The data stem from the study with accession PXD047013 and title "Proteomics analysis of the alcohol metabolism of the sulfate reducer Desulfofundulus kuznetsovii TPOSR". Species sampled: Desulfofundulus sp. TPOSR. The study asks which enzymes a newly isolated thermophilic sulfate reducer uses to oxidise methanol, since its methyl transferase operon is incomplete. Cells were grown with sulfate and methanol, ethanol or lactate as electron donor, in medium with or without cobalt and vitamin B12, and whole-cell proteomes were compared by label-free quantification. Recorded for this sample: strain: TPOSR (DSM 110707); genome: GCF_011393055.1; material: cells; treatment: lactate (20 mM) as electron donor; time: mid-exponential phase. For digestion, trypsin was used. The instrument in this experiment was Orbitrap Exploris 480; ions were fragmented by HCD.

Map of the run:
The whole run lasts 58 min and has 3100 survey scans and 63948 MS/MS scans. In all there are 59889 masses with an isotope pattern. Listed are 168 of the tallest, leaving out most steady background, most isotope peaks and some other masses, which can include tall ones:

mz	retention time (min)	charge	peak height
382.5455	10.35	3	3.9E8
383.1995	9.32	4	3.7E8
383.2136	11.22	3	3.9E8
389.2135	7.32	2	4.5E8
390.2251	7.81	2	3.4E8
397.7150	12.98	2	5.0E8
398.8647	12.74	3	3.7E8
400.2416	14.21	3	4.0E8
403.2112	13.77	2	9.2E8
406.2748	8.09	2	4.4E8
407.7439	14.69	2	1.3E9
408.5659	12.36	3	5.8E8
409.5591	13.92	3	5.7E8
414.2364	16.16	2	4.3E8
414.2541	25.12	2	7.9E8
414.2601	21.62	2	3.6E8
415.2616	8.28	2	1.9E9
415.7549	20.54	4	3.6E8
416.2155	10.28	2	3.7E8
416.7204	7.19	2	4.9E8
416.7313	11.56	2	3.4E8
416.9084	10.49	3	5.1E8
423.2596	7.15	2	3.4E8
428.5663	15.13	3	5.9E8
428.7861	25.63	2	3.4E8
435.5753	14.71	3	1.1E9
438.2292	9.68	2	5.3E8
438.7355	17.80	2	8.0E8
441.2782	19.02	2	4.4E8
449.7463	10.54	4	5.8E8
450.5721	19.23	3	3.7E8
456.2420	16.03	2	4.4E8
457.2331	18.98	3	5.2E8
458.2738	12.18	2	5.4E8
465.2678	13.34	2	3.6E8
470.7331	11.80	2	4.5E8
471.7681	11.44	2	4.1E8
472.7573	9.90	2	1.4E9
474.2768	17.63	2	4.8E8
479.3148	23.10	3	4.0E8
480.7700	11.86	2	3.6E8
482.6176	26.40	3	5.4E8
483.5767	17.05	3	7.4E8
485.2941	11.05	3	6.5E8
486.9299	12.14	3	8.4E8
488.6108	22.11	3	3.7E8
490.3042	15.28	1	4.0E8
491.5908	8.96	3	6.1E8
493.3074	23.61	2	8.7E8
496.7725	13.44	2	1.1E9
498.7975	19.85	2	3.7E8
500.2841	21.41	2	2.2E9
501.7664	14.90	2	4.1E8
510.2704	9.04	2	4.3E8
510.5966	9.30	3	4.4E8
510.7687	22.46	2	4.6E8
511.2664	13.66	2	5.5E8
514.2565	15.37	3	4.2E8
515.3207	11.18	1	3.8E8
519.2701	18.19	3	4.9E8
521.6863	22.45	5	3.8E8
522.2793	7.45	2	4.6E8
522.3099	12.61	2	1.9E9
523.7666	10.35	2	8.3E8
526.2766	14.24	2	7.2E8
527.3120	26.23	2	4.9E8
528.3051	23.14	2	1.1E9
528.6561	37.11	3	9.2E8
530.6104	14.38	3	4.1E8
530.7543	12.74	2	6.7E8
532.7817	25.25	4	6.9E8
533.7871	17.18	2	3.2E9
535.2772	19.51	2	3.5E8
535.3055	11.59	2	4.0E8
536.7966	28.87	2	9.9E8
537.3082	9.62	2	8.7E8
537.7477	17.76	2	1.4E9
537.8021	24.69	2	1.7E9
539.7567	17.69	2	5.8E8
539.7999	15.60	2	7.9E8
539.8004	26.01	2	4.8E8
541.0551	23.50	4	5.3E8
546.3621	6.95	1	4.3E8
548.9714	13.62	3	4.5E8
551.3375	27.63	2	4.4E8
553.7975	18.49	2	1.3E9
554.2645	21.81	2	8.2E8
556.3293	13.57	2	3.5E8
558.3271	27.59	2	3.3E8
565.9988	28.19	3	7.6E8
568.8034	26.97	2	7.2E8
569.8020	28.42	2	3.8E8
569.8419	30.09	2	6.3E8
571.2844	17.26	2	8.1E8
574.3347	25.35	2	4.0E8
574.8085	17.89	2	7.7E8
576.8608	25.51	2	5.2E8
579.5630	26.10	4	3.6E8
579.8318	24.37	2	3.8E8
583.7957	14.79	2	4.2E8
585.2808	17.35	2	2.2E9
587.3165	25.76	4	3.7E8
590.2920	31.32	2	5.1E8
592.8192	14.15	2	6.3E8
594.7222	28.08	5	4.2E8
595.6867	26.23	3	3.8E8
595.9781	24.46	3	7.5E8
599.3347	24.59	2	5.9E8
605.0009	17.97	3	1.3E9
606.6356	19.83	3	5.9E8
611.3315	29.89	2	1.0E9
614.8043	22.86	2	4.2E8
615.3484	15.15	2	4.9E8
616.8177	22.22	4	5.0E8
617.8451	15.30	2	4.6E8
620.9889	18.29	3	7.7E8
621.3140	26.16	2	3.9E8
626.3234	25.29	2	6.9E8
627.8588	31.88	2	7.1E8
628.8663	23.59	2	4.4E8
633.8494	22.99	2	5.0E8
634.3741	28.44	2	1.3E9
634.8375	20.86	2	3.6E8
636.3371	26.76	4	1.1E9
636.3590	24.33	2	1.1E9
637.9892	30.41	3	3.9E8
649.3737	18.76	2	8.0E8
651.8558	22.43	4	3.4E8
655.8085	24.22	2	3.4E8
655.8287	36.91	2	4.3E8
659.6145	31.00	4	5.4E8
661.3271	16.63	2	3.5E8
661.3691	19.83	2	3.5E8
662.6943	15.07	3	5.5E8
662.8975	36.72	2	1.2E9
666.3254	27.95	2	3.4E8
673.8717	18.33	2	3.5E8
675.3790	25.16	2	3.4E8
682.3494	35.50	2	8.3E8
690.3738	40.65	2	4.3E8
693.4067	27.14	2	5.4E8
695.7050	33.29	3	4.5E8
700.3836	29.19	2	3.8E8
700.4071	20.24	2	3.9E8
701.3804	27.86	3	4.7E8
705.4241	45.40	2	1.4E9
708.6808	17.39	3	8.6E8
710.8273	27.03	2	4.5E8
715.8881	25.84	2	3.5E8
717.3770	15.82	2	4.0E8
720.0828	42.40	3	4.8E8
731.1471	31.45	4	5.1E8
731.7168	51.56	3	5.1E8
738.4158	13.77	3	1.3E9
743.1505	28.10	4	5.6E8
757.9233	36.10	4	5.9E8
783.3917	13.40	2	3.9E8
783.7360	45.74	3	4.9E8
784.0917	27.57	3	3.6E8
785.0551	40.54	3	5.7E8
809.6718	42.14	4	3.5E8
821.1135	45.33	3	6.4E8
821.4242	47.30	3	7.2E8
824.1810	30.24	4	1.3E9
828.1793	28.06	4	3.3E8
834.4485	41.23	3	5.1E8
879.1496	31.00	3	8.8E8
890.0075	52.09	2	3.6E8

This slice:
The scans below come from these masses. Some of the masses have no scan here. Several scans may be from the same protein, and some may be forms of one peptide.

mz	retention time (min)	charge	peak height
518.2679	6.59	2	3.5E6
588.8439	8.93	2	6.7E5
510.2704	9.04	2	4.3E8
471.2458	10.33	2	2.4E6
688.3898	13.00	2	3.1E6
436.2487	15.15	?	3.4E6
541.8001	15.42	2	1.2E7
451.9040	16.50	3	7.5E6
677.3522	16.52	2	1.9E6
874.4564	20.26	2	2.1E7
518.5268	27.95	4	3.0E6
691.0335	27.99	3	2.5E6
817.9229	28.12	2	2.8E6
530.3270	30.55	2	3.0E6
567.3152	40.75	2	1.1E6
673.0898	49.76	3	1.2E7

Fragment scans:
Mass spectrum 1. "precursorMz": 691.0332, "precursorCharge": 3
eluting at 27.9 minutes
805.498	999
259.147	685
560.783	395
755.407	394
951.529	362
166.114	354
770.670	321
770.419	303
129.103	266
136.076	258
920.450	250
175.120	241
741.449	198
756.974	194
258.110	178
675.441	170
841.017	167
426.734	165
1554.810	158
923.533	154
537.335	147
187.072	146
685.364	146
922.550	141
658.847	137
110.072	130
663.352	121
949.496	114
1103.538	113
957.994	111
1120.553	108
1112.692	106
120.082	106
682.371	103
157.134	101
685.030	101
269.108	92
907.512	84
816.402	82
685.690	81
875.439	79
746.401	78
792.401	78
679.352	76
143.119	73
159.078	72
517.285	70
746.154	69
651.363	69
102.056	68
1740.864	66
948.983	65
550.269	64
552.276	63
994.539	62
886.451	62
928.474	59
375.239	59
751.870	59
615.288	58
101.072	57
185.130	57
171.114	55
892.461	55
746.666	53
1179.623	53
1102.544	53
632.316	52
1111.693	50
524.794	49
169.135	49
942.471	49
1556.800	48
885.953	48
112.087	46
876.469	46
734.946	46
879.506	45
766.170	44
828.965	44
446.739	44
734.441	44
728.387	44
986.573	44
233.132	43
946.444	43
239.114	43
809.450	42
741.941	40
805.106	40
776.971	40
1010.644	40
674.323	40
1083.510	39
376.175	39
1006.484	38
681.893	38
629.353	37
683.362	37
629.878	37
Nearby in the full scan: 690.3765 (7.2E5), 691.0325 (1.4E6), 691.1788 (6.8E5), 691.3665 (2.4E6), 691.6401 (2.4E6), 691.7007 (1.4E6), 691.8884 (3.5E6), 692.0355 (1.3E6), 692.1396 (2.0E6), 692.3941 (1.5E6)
Possible identities:
1. GILREGEPVPMFIDGERR (prob. 0.99)
Source protein: Tetratricopeptide repeat-containing protein (SAMN02745219_01512, A0A1M6FQ53, Desulfofundulus thermosubterraneus)
Peak assignments: y4++ (259.147); y9++ (560.783); b7 (755.407); b9 (951.529); y2++ (166.114); y1 (175.120); b8++ (426.734); b14 (1554.810); a9 (923.533); parent-NH3+++ (685.364); y11++ (658.847); y9-NH3 (1103.538); y9 (1120.553); immonium F (120.082); parent-H2O+++ (685.030); y14++ (816.402); y7-NH3 (875.439); a2 (143.119); y4 (517.285); immonium E (102.056); b16 (1740.864); b17++ (948.983); y9-NH3++ (552.276); y13++ (751.870); y5-NH3 (615.288); b2 (171.114); y7 (892.461); b11 (1179.623); y9-H2O (1102.544); y5 (632.316); b10++ (524.794); y16-NH3++ (942.471); immonium R-NH3 (112.087); y7++ (446.739); y8-NH3 (1006.484)

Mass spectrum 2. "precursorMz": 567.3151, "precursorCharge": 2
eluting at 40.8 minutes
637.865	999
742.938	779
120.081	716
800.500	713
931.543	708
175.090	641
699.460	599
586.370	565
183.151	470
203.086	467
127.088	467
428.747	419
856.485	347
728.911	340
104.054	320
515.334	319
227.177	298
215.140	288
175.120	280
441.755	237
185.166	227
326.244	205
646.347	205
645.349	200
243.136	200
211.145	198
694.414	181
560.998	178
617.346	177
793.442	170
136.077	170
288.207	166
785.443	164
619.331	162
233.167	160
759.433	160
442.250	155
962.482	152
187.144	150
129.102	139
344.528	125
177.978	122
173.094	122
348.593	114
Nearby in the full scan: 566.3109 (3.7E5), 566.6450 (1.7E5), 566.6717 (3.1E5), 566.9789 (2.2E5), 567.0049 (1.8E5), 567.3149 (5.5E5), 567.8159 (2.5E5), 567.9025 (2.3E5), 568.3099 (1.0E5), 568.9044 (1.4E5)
Possible identities:
1. AMMTLANLLR (prob. 0.98)
Source protein: Tetratricopeptide repeat-containing protein (SAMN02745219_01512, A0A1M6FQ53, Desulfofundulus thermosubterraneus)
Peak assignments: y7 (800.500); y8 (931.543); a2 (175.090); y6 (699.460); y5 (586.370); b2 (203.086); immonium M (104.054); y4 (515.334); y1 (175.120); y2 (288.207)

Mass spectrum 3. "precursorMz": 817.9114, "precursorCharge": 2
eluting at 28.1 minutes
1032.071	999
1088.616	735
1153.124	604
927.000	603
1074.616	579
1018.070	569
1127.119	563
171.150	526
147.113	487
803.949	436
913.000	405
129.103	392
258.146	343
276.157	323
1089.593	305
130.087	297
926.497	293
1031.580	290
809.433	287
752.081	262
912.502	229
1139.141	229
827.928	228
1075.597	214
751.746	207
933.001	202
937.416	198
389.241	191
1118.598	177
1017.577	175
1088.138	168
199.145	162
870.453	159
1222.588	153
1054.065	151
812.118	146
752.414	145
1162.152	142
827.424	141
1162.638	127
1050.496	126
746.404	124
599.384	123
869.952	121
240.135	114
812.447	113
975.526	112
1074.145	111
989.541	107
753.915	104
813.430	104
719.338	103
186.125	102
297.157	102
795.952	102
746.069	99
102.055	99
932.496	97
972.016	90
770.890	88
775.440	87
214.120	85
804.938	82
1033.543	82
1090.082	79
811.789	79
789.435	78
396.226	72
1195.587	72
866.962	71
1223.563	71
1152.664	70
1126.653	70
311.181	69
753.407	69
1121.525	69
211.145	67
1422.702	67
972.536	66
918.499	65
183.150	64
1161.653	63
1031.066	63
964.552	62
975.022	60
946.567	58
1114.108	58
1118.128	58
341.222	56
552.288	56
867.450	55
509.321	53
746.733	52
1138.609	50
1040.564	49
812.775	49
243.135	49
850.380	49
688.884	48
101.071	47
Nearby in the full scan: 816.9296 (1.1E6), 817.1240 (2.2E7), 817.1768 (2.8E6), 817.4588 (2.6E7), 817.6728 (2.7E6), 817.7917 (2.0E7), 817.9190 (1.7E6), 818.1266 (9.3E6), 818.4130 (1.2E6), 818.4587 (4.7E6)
Possible identities: not identified

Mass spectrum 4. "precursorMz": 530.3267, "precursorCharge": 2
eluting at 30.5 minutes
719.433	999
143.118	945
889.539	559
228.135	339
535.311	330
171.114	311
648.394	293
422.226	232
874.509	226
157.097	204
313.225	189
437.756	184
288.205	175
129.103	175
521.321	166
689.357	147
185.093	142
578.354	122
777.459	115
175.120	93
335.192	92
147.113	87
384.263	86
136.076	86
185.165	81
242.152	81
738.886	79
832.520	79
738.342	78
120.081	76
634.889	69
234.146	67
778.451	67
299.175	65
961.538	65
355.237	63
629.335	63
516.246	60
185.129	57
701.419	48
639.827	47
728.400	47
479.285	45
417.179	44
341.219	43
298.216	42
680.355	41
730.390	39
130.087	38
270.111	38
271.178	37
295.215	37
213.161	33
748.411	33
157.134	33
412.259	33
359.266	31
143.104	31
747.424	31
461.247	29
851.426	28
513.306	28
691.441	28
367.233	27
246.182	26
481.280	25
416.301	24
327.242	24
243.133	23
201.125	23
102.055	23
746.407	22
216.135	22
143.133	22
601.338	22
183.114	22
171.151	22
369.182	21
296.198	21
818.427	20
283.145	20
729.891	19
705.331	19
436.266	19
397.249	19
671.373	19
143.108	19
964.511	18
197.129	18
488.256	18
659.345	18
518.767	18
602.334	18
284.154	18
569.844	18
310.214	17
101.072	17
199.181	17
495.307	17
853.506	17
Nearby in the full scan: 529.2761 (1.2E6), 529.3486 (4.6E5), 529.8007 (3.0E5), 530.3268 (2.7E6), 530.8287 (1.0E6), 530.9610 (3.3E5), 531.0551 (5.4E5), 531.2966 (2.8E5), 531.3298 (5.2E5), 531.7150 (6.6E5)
Possible identities:
1. GLGIAILSTSK (prob. 0.99)
Source protein: Small ribosomal subunit protein uS8 (rpsH, A0A1M6G948, Desulfofundulus thermosubterraneus)
Peak assignments: y7 (719.433); a2 (143.118); y9 (889.539); b3 (228.135); y5 (535.311); b2 (171.114); y6 (648.394); y4 (422.226); a4 (313.225); y1-H2O (129.103); parent-H2O++ (521.321); y3 (335.192); y1 (147.113); a5 (384.263); int(GIA) (242.152); y8 (832.520); y2 (234.146); int(LGIA) (355.237); int(IA) (185.129); y7-H2O (701.419); b4 (341.219); int(IAI) (298.216); y1-NH3 (130.087); int(IA-CO) (157.134); b5 (412.259); int(LS) (201.125); y2-H2O (216.135); int(LS-H2O) (183.114); y9-H2O++ (436.266)

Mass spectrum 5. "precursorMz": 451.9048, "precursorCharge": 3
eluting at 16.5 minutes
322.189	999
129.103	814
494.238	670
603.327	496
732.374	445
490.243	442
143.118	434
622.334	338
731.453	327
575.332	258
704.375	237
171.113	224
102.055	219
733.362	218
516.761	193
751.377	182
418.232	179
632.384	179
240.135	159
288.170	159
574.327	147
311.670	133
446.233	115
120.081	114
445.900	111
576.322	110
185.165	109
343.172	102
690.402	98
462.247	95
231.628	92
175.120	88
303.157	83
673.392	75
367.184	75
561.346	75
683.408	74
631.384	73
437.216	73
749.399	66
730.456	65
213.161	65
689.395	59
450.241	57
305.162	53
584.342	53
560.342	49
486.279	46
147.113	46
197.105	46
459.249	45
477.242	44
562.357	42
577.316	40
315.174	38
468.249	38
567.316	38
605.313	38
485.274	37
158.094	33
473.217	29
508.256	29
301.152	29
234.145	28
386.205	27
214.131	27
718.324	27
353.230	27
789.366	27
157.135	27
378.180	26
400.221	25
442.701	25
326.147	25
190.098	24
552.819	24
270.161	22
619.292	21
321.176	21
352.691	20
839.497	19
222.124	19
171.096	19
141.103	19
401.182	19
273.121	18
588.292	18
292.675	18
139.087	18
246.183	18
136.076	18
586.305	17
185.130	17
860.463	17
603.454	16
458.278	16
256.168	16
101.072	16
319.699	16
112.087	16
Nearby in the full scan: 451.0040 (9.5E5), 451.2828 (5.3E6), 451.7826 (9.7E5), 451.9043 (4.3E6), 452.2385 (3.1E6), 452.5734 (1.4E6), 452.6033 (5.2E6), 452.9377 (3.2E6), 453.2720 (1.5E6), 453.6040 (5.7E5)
Possible identities:
1. GREFLEKGDFR (prob. 0.99)
Source protein: Tetratricopeptide repeat-containing protein (SAMN02745219_01512, A0A1M6FQ53, Desulfofundulus thermosubterraneus)
Peak assignments: y2 (322.189); y4 (494.238); b5 (603.327); b6 (732.374); b4 (490.243); y5 (622.334); a5 (575.332); a6 (704.375); immonium E (102.055); y6-H2O (733.362); b9++ (516.761); y6 (751.377); y5++ (311.670); parent-NH3+++ (446.233); immonium F (120.081); parent-H2O+++ (445.900); b3 (343.172); a4 (462.247); y1 (175.120); y5-NH3++ (303.157); y6-H2O++ (367.184); y3 (437.216); b8-H2O++ (450.241); y2-NH3 (305.162); b2-NH3 (197.105); b8++ (459.249); y1-NH3 (158.094); b4-NH3 (473.217); int(KGD) (301.152); b2 (214.131); b3-NH3 (326.147); b5-NH3 (586.305); b7 (860.463); immonium R-NH3 (112.087)
Looks chimeric with: IKDVQVVGVPSSK, charge 3, m/z 452.60; its peaks: y1 (147.113); y2 (234.145); y3 (321.176); y4 (418.232); b5 (584.342); y7 (673.392); b6 (683.408); b8 (839.497)

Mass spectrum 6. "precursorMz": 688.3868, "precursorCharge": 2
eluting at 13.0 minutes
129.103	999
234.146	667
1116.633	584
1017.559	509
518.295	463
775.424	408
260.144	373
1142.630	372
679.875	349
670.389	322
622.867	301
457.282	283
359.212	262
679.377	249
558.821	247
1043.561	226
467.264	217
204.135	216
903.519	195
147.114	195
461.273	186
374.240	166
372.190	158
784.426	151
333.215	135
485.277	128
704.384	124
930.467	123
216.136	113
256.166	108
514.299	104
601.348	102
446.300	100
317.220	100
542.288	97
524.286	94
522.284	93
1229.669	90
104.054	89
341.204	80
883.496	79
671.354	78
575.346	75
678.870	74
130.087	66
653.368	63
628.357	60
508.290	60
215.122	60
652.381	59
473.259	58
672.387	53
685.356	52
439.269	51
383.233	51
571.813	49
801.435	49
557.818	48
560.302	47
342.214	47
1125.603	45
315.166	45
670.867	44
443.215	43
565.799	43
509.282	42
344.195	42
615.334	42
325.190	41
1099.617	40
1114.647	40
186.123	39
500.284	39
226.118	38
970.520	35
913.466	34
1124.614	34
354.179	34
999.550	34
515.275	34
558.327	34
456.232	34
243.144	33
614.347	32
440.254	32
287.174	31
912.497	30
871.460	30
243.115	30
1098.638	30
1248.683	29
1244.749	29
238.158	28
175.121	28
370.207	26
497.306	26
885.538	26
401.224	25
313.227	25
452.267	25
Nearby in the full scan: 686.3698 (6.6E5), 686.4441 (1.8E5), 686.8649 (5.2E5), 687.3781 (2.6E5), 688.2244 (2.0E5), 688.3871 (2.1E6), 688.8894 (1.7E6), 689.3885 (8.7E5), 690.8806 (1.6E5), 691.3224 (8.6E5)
Possible identities:
1. MKVNKAEELVSK (prob. 0.99)
Source protein: Tetratricopeptide repeat-containing protein (SAMN02745219_01512, A0A1M6FQ53, Desulfofundulus thermosubterraneus)
Peak assignments: y1-H2O (129.103); y2 (234.146); y10 (1116.633); y9 (1017.559); y7 (775.424); b2 (260.144); b10 (1142.630); parent-NH3++ (679.875); y11++ (622.867); b3 (359.212); parent-H2O++ (679.377); y10++ (558.821); b9 (1043.561); y8 (903.519); y1 (147.114); y3 (333.215); y6 (704.384); b8 (930.467); y2-H2O (216.136); b5 (601.348); y4 (446.300); b9++ (522.284); b11 (1229.669); immonium M (104.054); b3-H2O (341.204); y5 (575.346); y1-NH3 (130.087); b4 (473.259); b6 (672.387); b10++ (571.813); b7 (801.435); int(KVN) (342.214); b10-NH3 (1125.603); int(AEEL) (443.215); y9++ (509.282); b11++ (615.334); y10-NH3 (1099.617); y9-H2O++ (500.284); b10-H2O (1124.614); y9-H2O (999.550); b4-NH3 (456.232); y11-NH3++ (614.347); b2-NH3 (243.115); b7++ (401.224); y8++ (452.267)

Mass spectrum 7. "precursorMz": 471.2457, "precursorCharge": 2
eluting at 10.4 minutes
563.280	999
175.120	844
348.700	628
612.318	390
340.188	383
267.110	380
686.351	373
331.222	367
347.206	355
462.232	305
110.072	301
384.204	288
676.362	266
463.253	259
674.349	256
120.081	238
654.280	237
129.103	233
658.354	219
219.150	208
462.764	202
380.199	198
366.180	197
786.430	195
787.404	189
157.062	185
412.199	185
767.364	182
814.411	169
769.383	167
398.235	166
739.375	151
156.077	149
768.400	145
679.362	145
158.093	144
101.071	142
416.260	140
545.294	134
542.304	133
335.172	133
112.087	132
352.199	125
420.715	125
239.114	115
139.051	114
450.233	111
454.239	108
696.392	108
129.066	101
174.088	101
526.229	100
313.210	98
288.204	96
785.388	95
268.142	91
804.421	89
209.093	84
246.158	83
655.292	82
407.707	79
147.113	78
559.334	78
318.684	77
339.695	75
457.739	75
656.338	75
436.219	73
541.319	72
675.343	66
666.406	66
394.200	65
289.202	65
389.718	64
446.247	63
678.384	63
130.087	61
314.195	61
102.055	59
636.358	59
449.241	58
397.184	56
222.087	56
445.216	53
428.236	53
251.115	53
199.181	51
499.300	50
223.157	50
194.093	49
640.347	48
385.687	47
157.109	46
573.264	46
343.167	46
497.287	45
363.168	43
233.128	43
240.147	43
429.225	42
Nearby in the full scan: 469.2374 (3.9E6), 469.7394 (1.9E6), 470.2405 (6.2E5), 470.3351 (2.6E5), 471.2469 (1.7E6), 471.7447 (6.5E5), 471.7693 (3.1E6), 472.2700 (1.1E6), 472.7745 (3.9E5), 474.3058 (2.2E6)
Possible identities:
1. (pyro)-QREEQLR (prob. 0.55)
2. none of these (prob. 0.45)
Source protein: Tetratricopeptide repeat-containing protein (SAMN02745219_01512, A0A1M6FQ53, Desulfofundulus thermosubterraneus), if the peptide is right
Peak assignments: y1 (175.120); parent-H2O++ (462.232); y5 (674.349); b5 (654.280); b6 (767.364); a6 (739.375); y1-NH3 (158.093); immonium Q (101.071); y3 (416.260); immonium R-NH3 (112.087); b4 (526.229); y2 (288.204); b2 (268.142); y5-H2O (656.338); immonium E (102.055); b3 (397.184); b2-NH3 (251.115); y1-H2O (157.109); a2 (240.147)

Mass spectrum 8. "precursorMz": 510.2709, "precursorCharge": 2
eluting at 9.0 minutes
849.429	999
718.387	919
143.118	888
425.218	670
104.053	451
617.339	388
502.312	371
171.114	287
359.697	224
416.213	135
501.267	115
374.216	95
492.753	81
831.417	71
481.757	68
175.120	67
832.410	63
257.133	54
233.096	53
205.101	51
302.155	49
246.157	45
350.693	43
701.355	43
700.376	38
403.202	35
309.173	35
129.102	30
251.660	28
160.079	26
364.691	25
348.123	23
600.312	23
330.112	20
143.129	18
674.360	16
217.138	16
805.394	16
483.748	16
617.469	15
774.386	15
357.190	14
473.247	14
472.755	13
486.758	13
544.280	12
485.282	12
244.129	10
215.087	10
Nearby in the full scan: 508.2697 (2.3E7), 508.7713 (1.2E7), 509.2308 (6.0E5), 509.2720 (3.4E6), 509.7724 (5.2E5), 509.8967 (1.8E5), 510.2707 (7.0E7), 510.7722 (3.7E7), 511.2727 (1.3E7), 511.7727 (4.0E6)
Possible identities:
1. GIMTDKQAR (prob. 0.99)
Source protein: Small ribosomal subunit protein uS8 (rpsH, A0A1M6G948, Desulfofundulus thermosubterraneus)
Peak assignments: y7 (849.429); y6 (718.387); a2 (143.118); y7++ (425.218); immonium M (104.053); y5 (617.339); y4 (502.312); b2 (171.114); y6++ (359.697); y7-H2O++ (416.213); parent-H2O++ (501.267); y3 (374.216); y7-H2O (831.417); y8++ (481.757); y1 (175.120); y7-NH3 (832.410); int(MT) (233.096); int(MT-CO) (205.101); b3 (302.155); y2 (246.157); y6-H2O++ (350.693); y6-NH3 (701.355); y6-H2O (700.376); b4 (403.202); y5++ (309.173); y4++ (251.660); int(MTD) (348.123); y5-NH3 (600.312); int(MTD-H2O) (330.112); b7 (774.386); y3-NH3 (357.190); y8-NH3++ (473.247); y8-H2O++ (472.755); y4-NH3 (485.282); int(DK) (244.129); int(MT-H2O) (215.087)

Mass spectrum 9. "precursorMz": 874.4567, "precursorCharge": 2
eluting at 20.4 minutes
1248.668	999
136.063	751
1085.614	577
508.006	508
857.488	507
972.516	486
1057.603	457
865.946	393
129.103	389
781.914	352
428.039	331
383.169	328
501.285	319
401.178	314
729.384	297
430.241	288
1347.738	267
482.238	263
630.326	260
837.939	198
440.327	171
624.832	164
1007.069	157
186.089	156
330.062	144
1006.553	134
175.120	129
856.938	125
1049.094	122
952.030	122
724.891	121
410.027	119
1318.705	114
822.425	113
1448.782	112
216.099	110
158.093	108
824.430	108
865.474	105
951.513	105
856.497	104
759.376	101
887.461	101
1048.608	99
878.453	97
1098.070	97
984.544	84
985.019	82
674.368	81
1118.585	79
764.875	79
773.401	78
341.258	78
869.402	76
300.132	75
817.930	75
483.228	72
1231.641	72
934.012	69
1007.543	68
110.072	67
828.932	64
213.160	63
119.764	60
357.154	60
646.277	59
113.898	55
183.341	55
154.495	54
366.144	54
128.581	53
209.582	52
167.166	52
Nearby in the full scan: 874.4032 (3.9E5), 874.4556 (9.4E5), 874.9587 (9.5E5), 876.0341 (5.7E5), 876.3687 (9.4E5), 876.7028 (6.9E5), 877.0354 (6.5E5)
Possible identities:
1. NANTVYLDKVEAPASR (prob. 0.99)
Source protein: Small ribosomal subunit protein uS8 (rpsH, A0A1M6G948, Desulfofundulus thermosubterraneus)
Peak assignments: y11 (1248.668); y10 (1085.614); y8 (857.488); y9 (972.516); parent-NH3++ (865.946); y14++ (781.914); b4-H2O (383.169); y5 (501.285); b4 (401.178); y7 (729.384); y4 (430.241); y12 (1347.738); b5-H2O (482.238); y6 (630.326); y11++ (624.832); b2 (186.089); y1 (175.120); y13++ (724.891); y13 (1448.782); int(NT) (216.099); a2 (158.093); b7-NH3 (759.376); y12++ (674.368); b10 (1118.585); y14-NH3++ (773.401); b3 (300.132); b5-NH3 (483.228); y11-NH3 (1231.641); b6-NH3 (646.277)

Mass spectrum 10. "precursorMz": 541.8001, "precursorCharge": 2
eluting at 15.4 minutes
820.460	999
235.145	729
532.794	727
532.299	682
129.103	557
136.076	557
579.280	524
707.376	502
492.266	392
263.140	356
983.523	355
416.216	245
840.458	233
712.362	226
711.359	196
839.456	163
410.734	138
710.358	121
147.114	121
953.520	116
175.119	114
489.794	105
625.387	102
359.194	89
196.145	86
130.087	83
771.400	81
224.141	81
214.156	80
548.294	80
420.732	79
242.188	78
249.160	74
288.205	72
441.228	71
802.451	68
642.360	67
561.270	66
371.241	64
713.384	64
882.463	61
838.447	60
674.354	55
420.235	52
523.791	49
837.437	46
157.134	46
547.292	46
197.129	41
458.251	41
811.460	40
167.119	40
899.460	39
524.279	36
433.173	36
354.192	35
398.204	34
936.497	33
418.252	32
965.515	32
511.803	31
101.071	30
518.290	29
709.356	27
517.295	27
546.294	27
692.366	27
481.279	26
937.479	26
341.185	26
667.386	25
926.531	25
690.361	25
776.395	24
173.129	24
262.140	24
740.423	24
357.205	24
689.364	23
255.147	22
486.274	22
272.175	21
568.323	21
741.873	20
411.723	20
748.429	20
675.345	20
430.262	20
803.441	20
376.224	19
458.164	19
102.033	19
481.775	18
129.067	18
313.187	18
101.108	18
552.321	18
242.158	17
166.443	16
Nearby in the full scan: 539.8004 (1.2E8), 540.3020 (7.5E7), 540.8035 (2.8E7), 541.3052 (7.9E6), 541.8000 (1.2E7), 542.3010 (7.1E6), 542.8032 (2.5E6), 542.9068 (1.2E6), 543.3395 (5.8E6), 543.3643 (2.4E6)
Possible identities:
1. VYLKYGPDK (prob. 0.99)
Source protein: Small ribosomal subunit protein uS8 (rpsH, A0A1M6G948, Desulfofundulus thermosubterraneus)
Peak assignments: y7 (820.460); a2 (235.145); parent-H2O++ (532.794); y1-H2O (129.103); immonium Y (136.076); y5 (579.280); y6 (707.376); y8++ (492.266); b2 (263.140); y8 (983.523); y4 (416.216); y7++ (410.734); y1 (147.114); y3 (359.194); y1-NH3 (130.087); int(LK) (242.188); y7-H2O (802.451); y5-H2O (561.270); int(YGPD) (433.173); y6++ (354.192); y4-H2O (398.204); y8-H2O (965.515); y3-H2O (341.185); b5 (667.386); y2 (262.140); y6-H2O (689.364); b3 (376.224); immonium K (101.108)

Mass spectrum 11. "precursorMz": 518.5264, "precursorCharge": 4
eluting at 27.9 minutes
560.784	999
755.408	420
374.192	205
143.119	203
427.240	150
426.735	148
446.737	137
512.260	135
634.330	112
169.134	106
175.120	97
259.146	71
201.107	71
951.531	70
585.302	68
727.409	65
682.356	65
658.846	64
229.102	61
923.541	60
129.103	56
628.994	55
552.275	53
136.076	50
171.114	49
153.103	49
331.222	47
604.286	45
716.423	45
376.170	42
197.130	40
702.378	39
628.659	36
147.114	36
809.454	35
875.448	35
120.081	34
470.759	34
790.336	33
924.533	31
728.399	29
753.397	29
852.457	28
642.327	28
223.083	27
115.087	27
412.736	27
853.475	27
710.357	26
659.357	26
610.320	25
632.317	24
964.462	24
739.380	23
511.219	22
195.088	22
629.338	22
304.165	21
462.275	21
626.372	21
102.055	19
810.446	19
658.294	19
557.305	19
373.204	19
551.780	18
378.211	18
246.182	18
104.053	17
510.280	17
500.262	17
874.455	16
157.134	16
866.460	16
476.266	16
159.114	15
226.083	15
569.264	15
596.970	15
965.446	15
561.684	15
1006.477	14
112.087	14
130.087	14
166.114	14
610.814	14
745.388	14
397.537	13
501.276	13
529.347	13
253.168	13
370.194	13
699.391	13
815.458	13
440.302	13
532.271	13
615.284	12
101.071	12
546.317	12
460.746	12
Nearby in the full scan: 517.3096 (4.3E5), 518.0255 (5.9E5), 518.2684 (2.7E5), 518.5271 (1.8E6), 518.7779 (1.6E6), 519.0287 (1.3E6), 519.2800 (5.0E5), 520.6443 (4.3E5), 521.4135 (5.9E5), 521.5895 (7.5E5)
The same neutral mass as scan 1, in a different charge state and at about the same time. The peaks in common include scan 1's b9, y1, y2++, y4++, y5, y7++, y9++ and y11++.
Possible identities:
1. GILREGEPVPMFIDGERR (prob. 0.99)
Source protein: Tetratricopeptide repeat-containing protein (SAMN02745219_01512, A0A1M6FQ53, Desulfofundulus thermosubterraneus)
Peak assignments: y9++ (560.784); b7 (755.408); y9+++ (374.192); a2 (143.119); b8++ M+1 (427.240); b8++ (426.735); y7++ (446.737); y8++ (512.260); y16+++ (634.330); int(PV-CO) (169.134); y1 (175.120); y4++ (259.146); int(PM-CO) (201.107); b9 (951.531); a7 (727.409); y11++ (658.846); int(PM) (229.102); a9 (923.541); y9-NH3++ (552.275); b2 (171.114); b2-H2O (153.103); y2 (331.222); int(PMFID) (604.286); int(PMF) (376.170); int(PV) (197.130); y7-NH3 (875.448); immonium F (120.081); b8 (852.457); y10++ (610.320); y5 (632.317); b6 (626.372); immonium E (102.055); y6++ (373.204); y9-H2O++ (551.780); b7++ (378.211); immonium M (104.053); y4-NH3 (500.262); y7-H2O (874.455); b9++ (476.266); y8-NH3 (1006.477); immonium R-NH3 (112.087); y2++ (166.114); b4 (440.302); y5-NH3 (615.284)

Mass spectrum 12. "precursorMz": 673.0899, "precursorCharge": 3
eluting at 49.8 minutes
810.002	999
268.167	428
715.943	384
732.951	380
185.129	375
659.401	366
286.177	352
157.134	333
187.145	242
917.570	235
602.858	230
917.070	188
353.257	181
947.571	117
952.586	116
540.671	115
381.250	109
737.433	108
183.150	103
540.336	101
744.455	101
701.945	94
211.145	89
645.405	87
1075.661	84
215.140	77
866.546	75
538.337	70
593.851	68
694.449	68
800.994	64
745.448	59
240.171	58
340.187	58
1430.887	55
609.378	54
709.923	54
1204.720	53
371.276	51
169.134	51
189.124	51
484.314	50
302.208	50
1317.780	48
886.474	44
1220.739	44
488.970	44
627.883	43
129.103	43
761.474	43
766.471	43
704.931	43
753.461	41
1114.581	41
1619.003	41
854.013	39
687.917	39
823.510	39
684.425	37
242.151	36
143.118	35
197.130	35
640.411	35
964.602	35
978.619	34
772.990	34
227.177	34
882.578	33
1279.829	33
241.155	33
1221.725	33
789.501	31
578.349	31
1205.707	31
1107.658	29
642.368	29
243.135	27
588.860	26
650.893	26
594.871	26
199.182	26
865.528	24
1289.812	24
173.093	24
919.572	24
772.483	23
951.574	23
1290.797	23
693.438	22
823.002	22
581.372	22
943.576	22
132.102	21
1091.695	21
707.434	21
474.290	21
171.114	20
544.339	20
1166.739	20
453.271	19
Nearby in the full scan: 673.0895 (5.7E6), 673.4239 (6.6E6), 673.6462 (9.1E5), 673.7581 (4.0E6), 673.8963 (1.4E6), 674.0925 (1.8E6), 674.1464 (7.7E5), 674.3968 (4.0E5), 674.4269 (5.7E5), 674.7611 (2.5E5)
Possible identities:
1. IATIPLELRQPLKEILGI (prob. 0.99)
Source protein: Tetratricopeptide repeat-containing protein (SAMN02745219_01512, A0A1M6FQ53, Desulfofundulus thermosubterraneus)
Peak assignments: y14++ (810.002); b3-H2O (268.167); b2 (185.129); b3 (286.177); a2 (157.134); y16++ M+1 (917.570); y16++ (917.070); y17++ (952.586); b4-H2O (381.250); int(PLELRQ) (737.433); y15++ (866.546); int(PLKEIL) (694.449); y14-H2O++ (800.994); int(PLE) (340.187); int(PLELR) (609.378); y2 (189.124); int(LKEI) (484.314); y3 (302.208); y13++ (761.474); y12++ (704.931); y14 (1619.003); y11++ (640.411); y8 (882.578); y11 (1279.829); int(PLKEI) (581.372); b17++ (943.576); y1 (132.102); y2-H2O (171.114); y5 (544.339); y10 (1166.739); int(IPLE) (453.271)

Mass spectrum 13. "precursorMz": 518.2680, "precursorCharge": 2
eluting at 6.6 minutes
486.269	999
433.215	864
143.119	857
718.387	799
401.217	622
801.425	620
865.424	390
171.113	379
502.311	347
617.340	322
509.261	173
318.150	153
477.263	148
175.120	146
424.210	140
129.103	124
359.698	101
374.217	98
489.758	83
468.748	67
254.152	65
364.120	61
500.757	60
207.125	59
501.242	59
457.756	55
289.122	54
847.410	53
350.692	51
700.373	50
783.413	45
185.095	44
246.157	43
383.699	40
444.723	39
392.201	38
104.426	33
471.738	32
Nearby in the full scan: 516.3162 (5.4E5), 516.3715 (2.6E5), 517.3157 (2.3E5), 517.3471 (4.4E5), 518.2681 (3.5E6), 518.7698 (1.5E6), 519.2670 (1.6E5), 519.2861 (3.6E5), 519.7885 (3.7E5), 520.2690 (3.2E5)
Relative to scan 8, the neutral mass is about 15.99 Da heavier. Shared peaks include scan 8's b2, y1, y2, y3, y4, y5, y6 and y6++. Moved by the same mass, divided by the ion's charge: that scan's b3 to 318.150, y7 to 865.424, y7++ to 433.215, y8++ to 489.758.
Possible identities:
1. GIM(ox)TDKQAR (prob. 0.99)
Source protein: Small ribosomal subunit protein uS8 (rpsH, A0A1M6G948, Desulfofundulus thermosubterraneus)
Peak assignments: parent-CH4SO++ (486.269); y7++ (433.215); a2 (143.119); y6 (718.387); y7-CH4SO++ (401.217); y7-CH4SO (801.425); y7 (865.424); b2 (171.113); y4 (502.311); y5 (617.340); parent-H2O++ (509.261); b3 (318.150); y1 (175.120); y7-H2O++ (424.210); y6++ (359.698); y3 (374.217); y8++ (489.758); b3-CH4SO (254.152); int(M(ox)TD) (364.120); y8-CH4SO++ (457.756); y7-H2O (847.410); y6-H2O++ (350.692); y6-H2O (700.373); y2 (246.157)

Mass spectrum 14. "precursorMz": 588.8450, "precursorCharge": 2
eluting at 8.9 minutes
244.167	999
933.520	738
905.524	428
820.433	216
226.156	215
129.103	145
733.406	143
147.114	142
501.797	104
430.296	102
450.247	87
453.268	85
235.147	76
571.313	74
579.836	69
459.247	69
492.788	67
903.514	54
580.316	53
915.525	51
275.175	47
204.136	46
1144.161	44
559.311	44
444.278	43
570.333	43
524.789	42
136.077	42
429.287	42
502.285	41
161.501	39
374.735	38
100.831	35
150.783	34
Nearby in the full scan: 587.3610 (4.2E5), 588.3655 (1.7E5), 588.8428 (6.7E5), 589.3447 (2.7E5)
Possible identities:
1. VYARKDSIPK (prob. 0.99)
Source protein: Small ribosomal subunit protein uS8 (rpsH, A0A1M6G948, Desulfofundulus thermosubterraneus)
Peak assignments: y2 (244.167); b8 (933.520); a8 (905.524); b7 (820.433); y2-H2O (226.156); y1-H2O (129.103); b6 (733.406); y1 (147.114); a2 (235.147); parent-H2O++ (579.836); y5 (559.311); y4 (444.278); immonium Y (136.077)

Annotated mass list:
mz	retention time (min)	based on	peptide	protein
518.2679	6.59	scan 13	GIM(ox)TDKQAR	rpsH
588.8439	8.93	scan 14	VYARKDSIPK	rpsH
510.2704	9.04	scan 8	GIMTDKQAR	rpsH
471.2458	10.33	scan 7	(pyro)-QREEQLR (uncertain)	Tetratricopeptide repeat-containing protein (A0A1M6FQ53), if the peptide is right
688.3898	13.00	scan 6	MKVNKAEELVSK	Tetratricopeptide repeat-containing protein (A0A1M6FQ53)
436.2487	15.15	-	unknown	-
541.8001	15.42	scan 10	VYLKYGPDK	rpsH
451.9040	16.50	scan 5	GREFLEKGDFR	Tetratricopeptide repeat-containing protein (A0A1M6FQ53)
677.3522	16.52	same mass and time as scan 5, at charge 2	GREFLEKGDFR	Tetratricopeptide repeat-containing protein (A0A1M6FQ53)
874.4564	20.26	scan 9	NANTVYLDKVEAPASR	rpsH
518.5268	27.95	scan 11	GILREGEPVPMFIDGERR	Tetratricopeptide repeat-containing protein (A0A1M6FQ53)
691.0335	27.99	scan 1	GILREGEPVPMFIDGERR	Tetratricopeptide repeat-containing protein (A0A1M6FQ53)
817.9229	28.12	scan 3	unknown	-
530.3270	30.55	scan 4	GLGIAILSTSK	rpsH
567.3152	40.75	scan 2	AMMTLANLLR	Tetratricopeptide repeat-containing protein (A0A1M6FQ53)
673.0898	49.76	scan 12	IATIPLELRQPLKEILGI	Tetratricopeptide repeat-containing protein (A0A1M6FQ53)

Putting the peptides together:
- Scans 1, 2, 5, 6, 11 and 12: 5 peptides of Tetratricopeptide repeat-containing protein (SAMN02745219_01512, A0A1M6FQ53, Desulfofundulus thermosubterraneus). These scans cover residues 1-23, 306-323, 376-385 and 610-627 of its 627 residues. Scan 7 may belong here too.
- Scans 4, 8, 9, 10, 13 and 14: 5 peptides of Small ribosomal subunit protein uS8 (rpsH, A0A1M6G948, Desulfofundulus thermosubterraneus). These scans cover residues 16-31, 62-70, 87-96 and 100-119 of its 132 residues.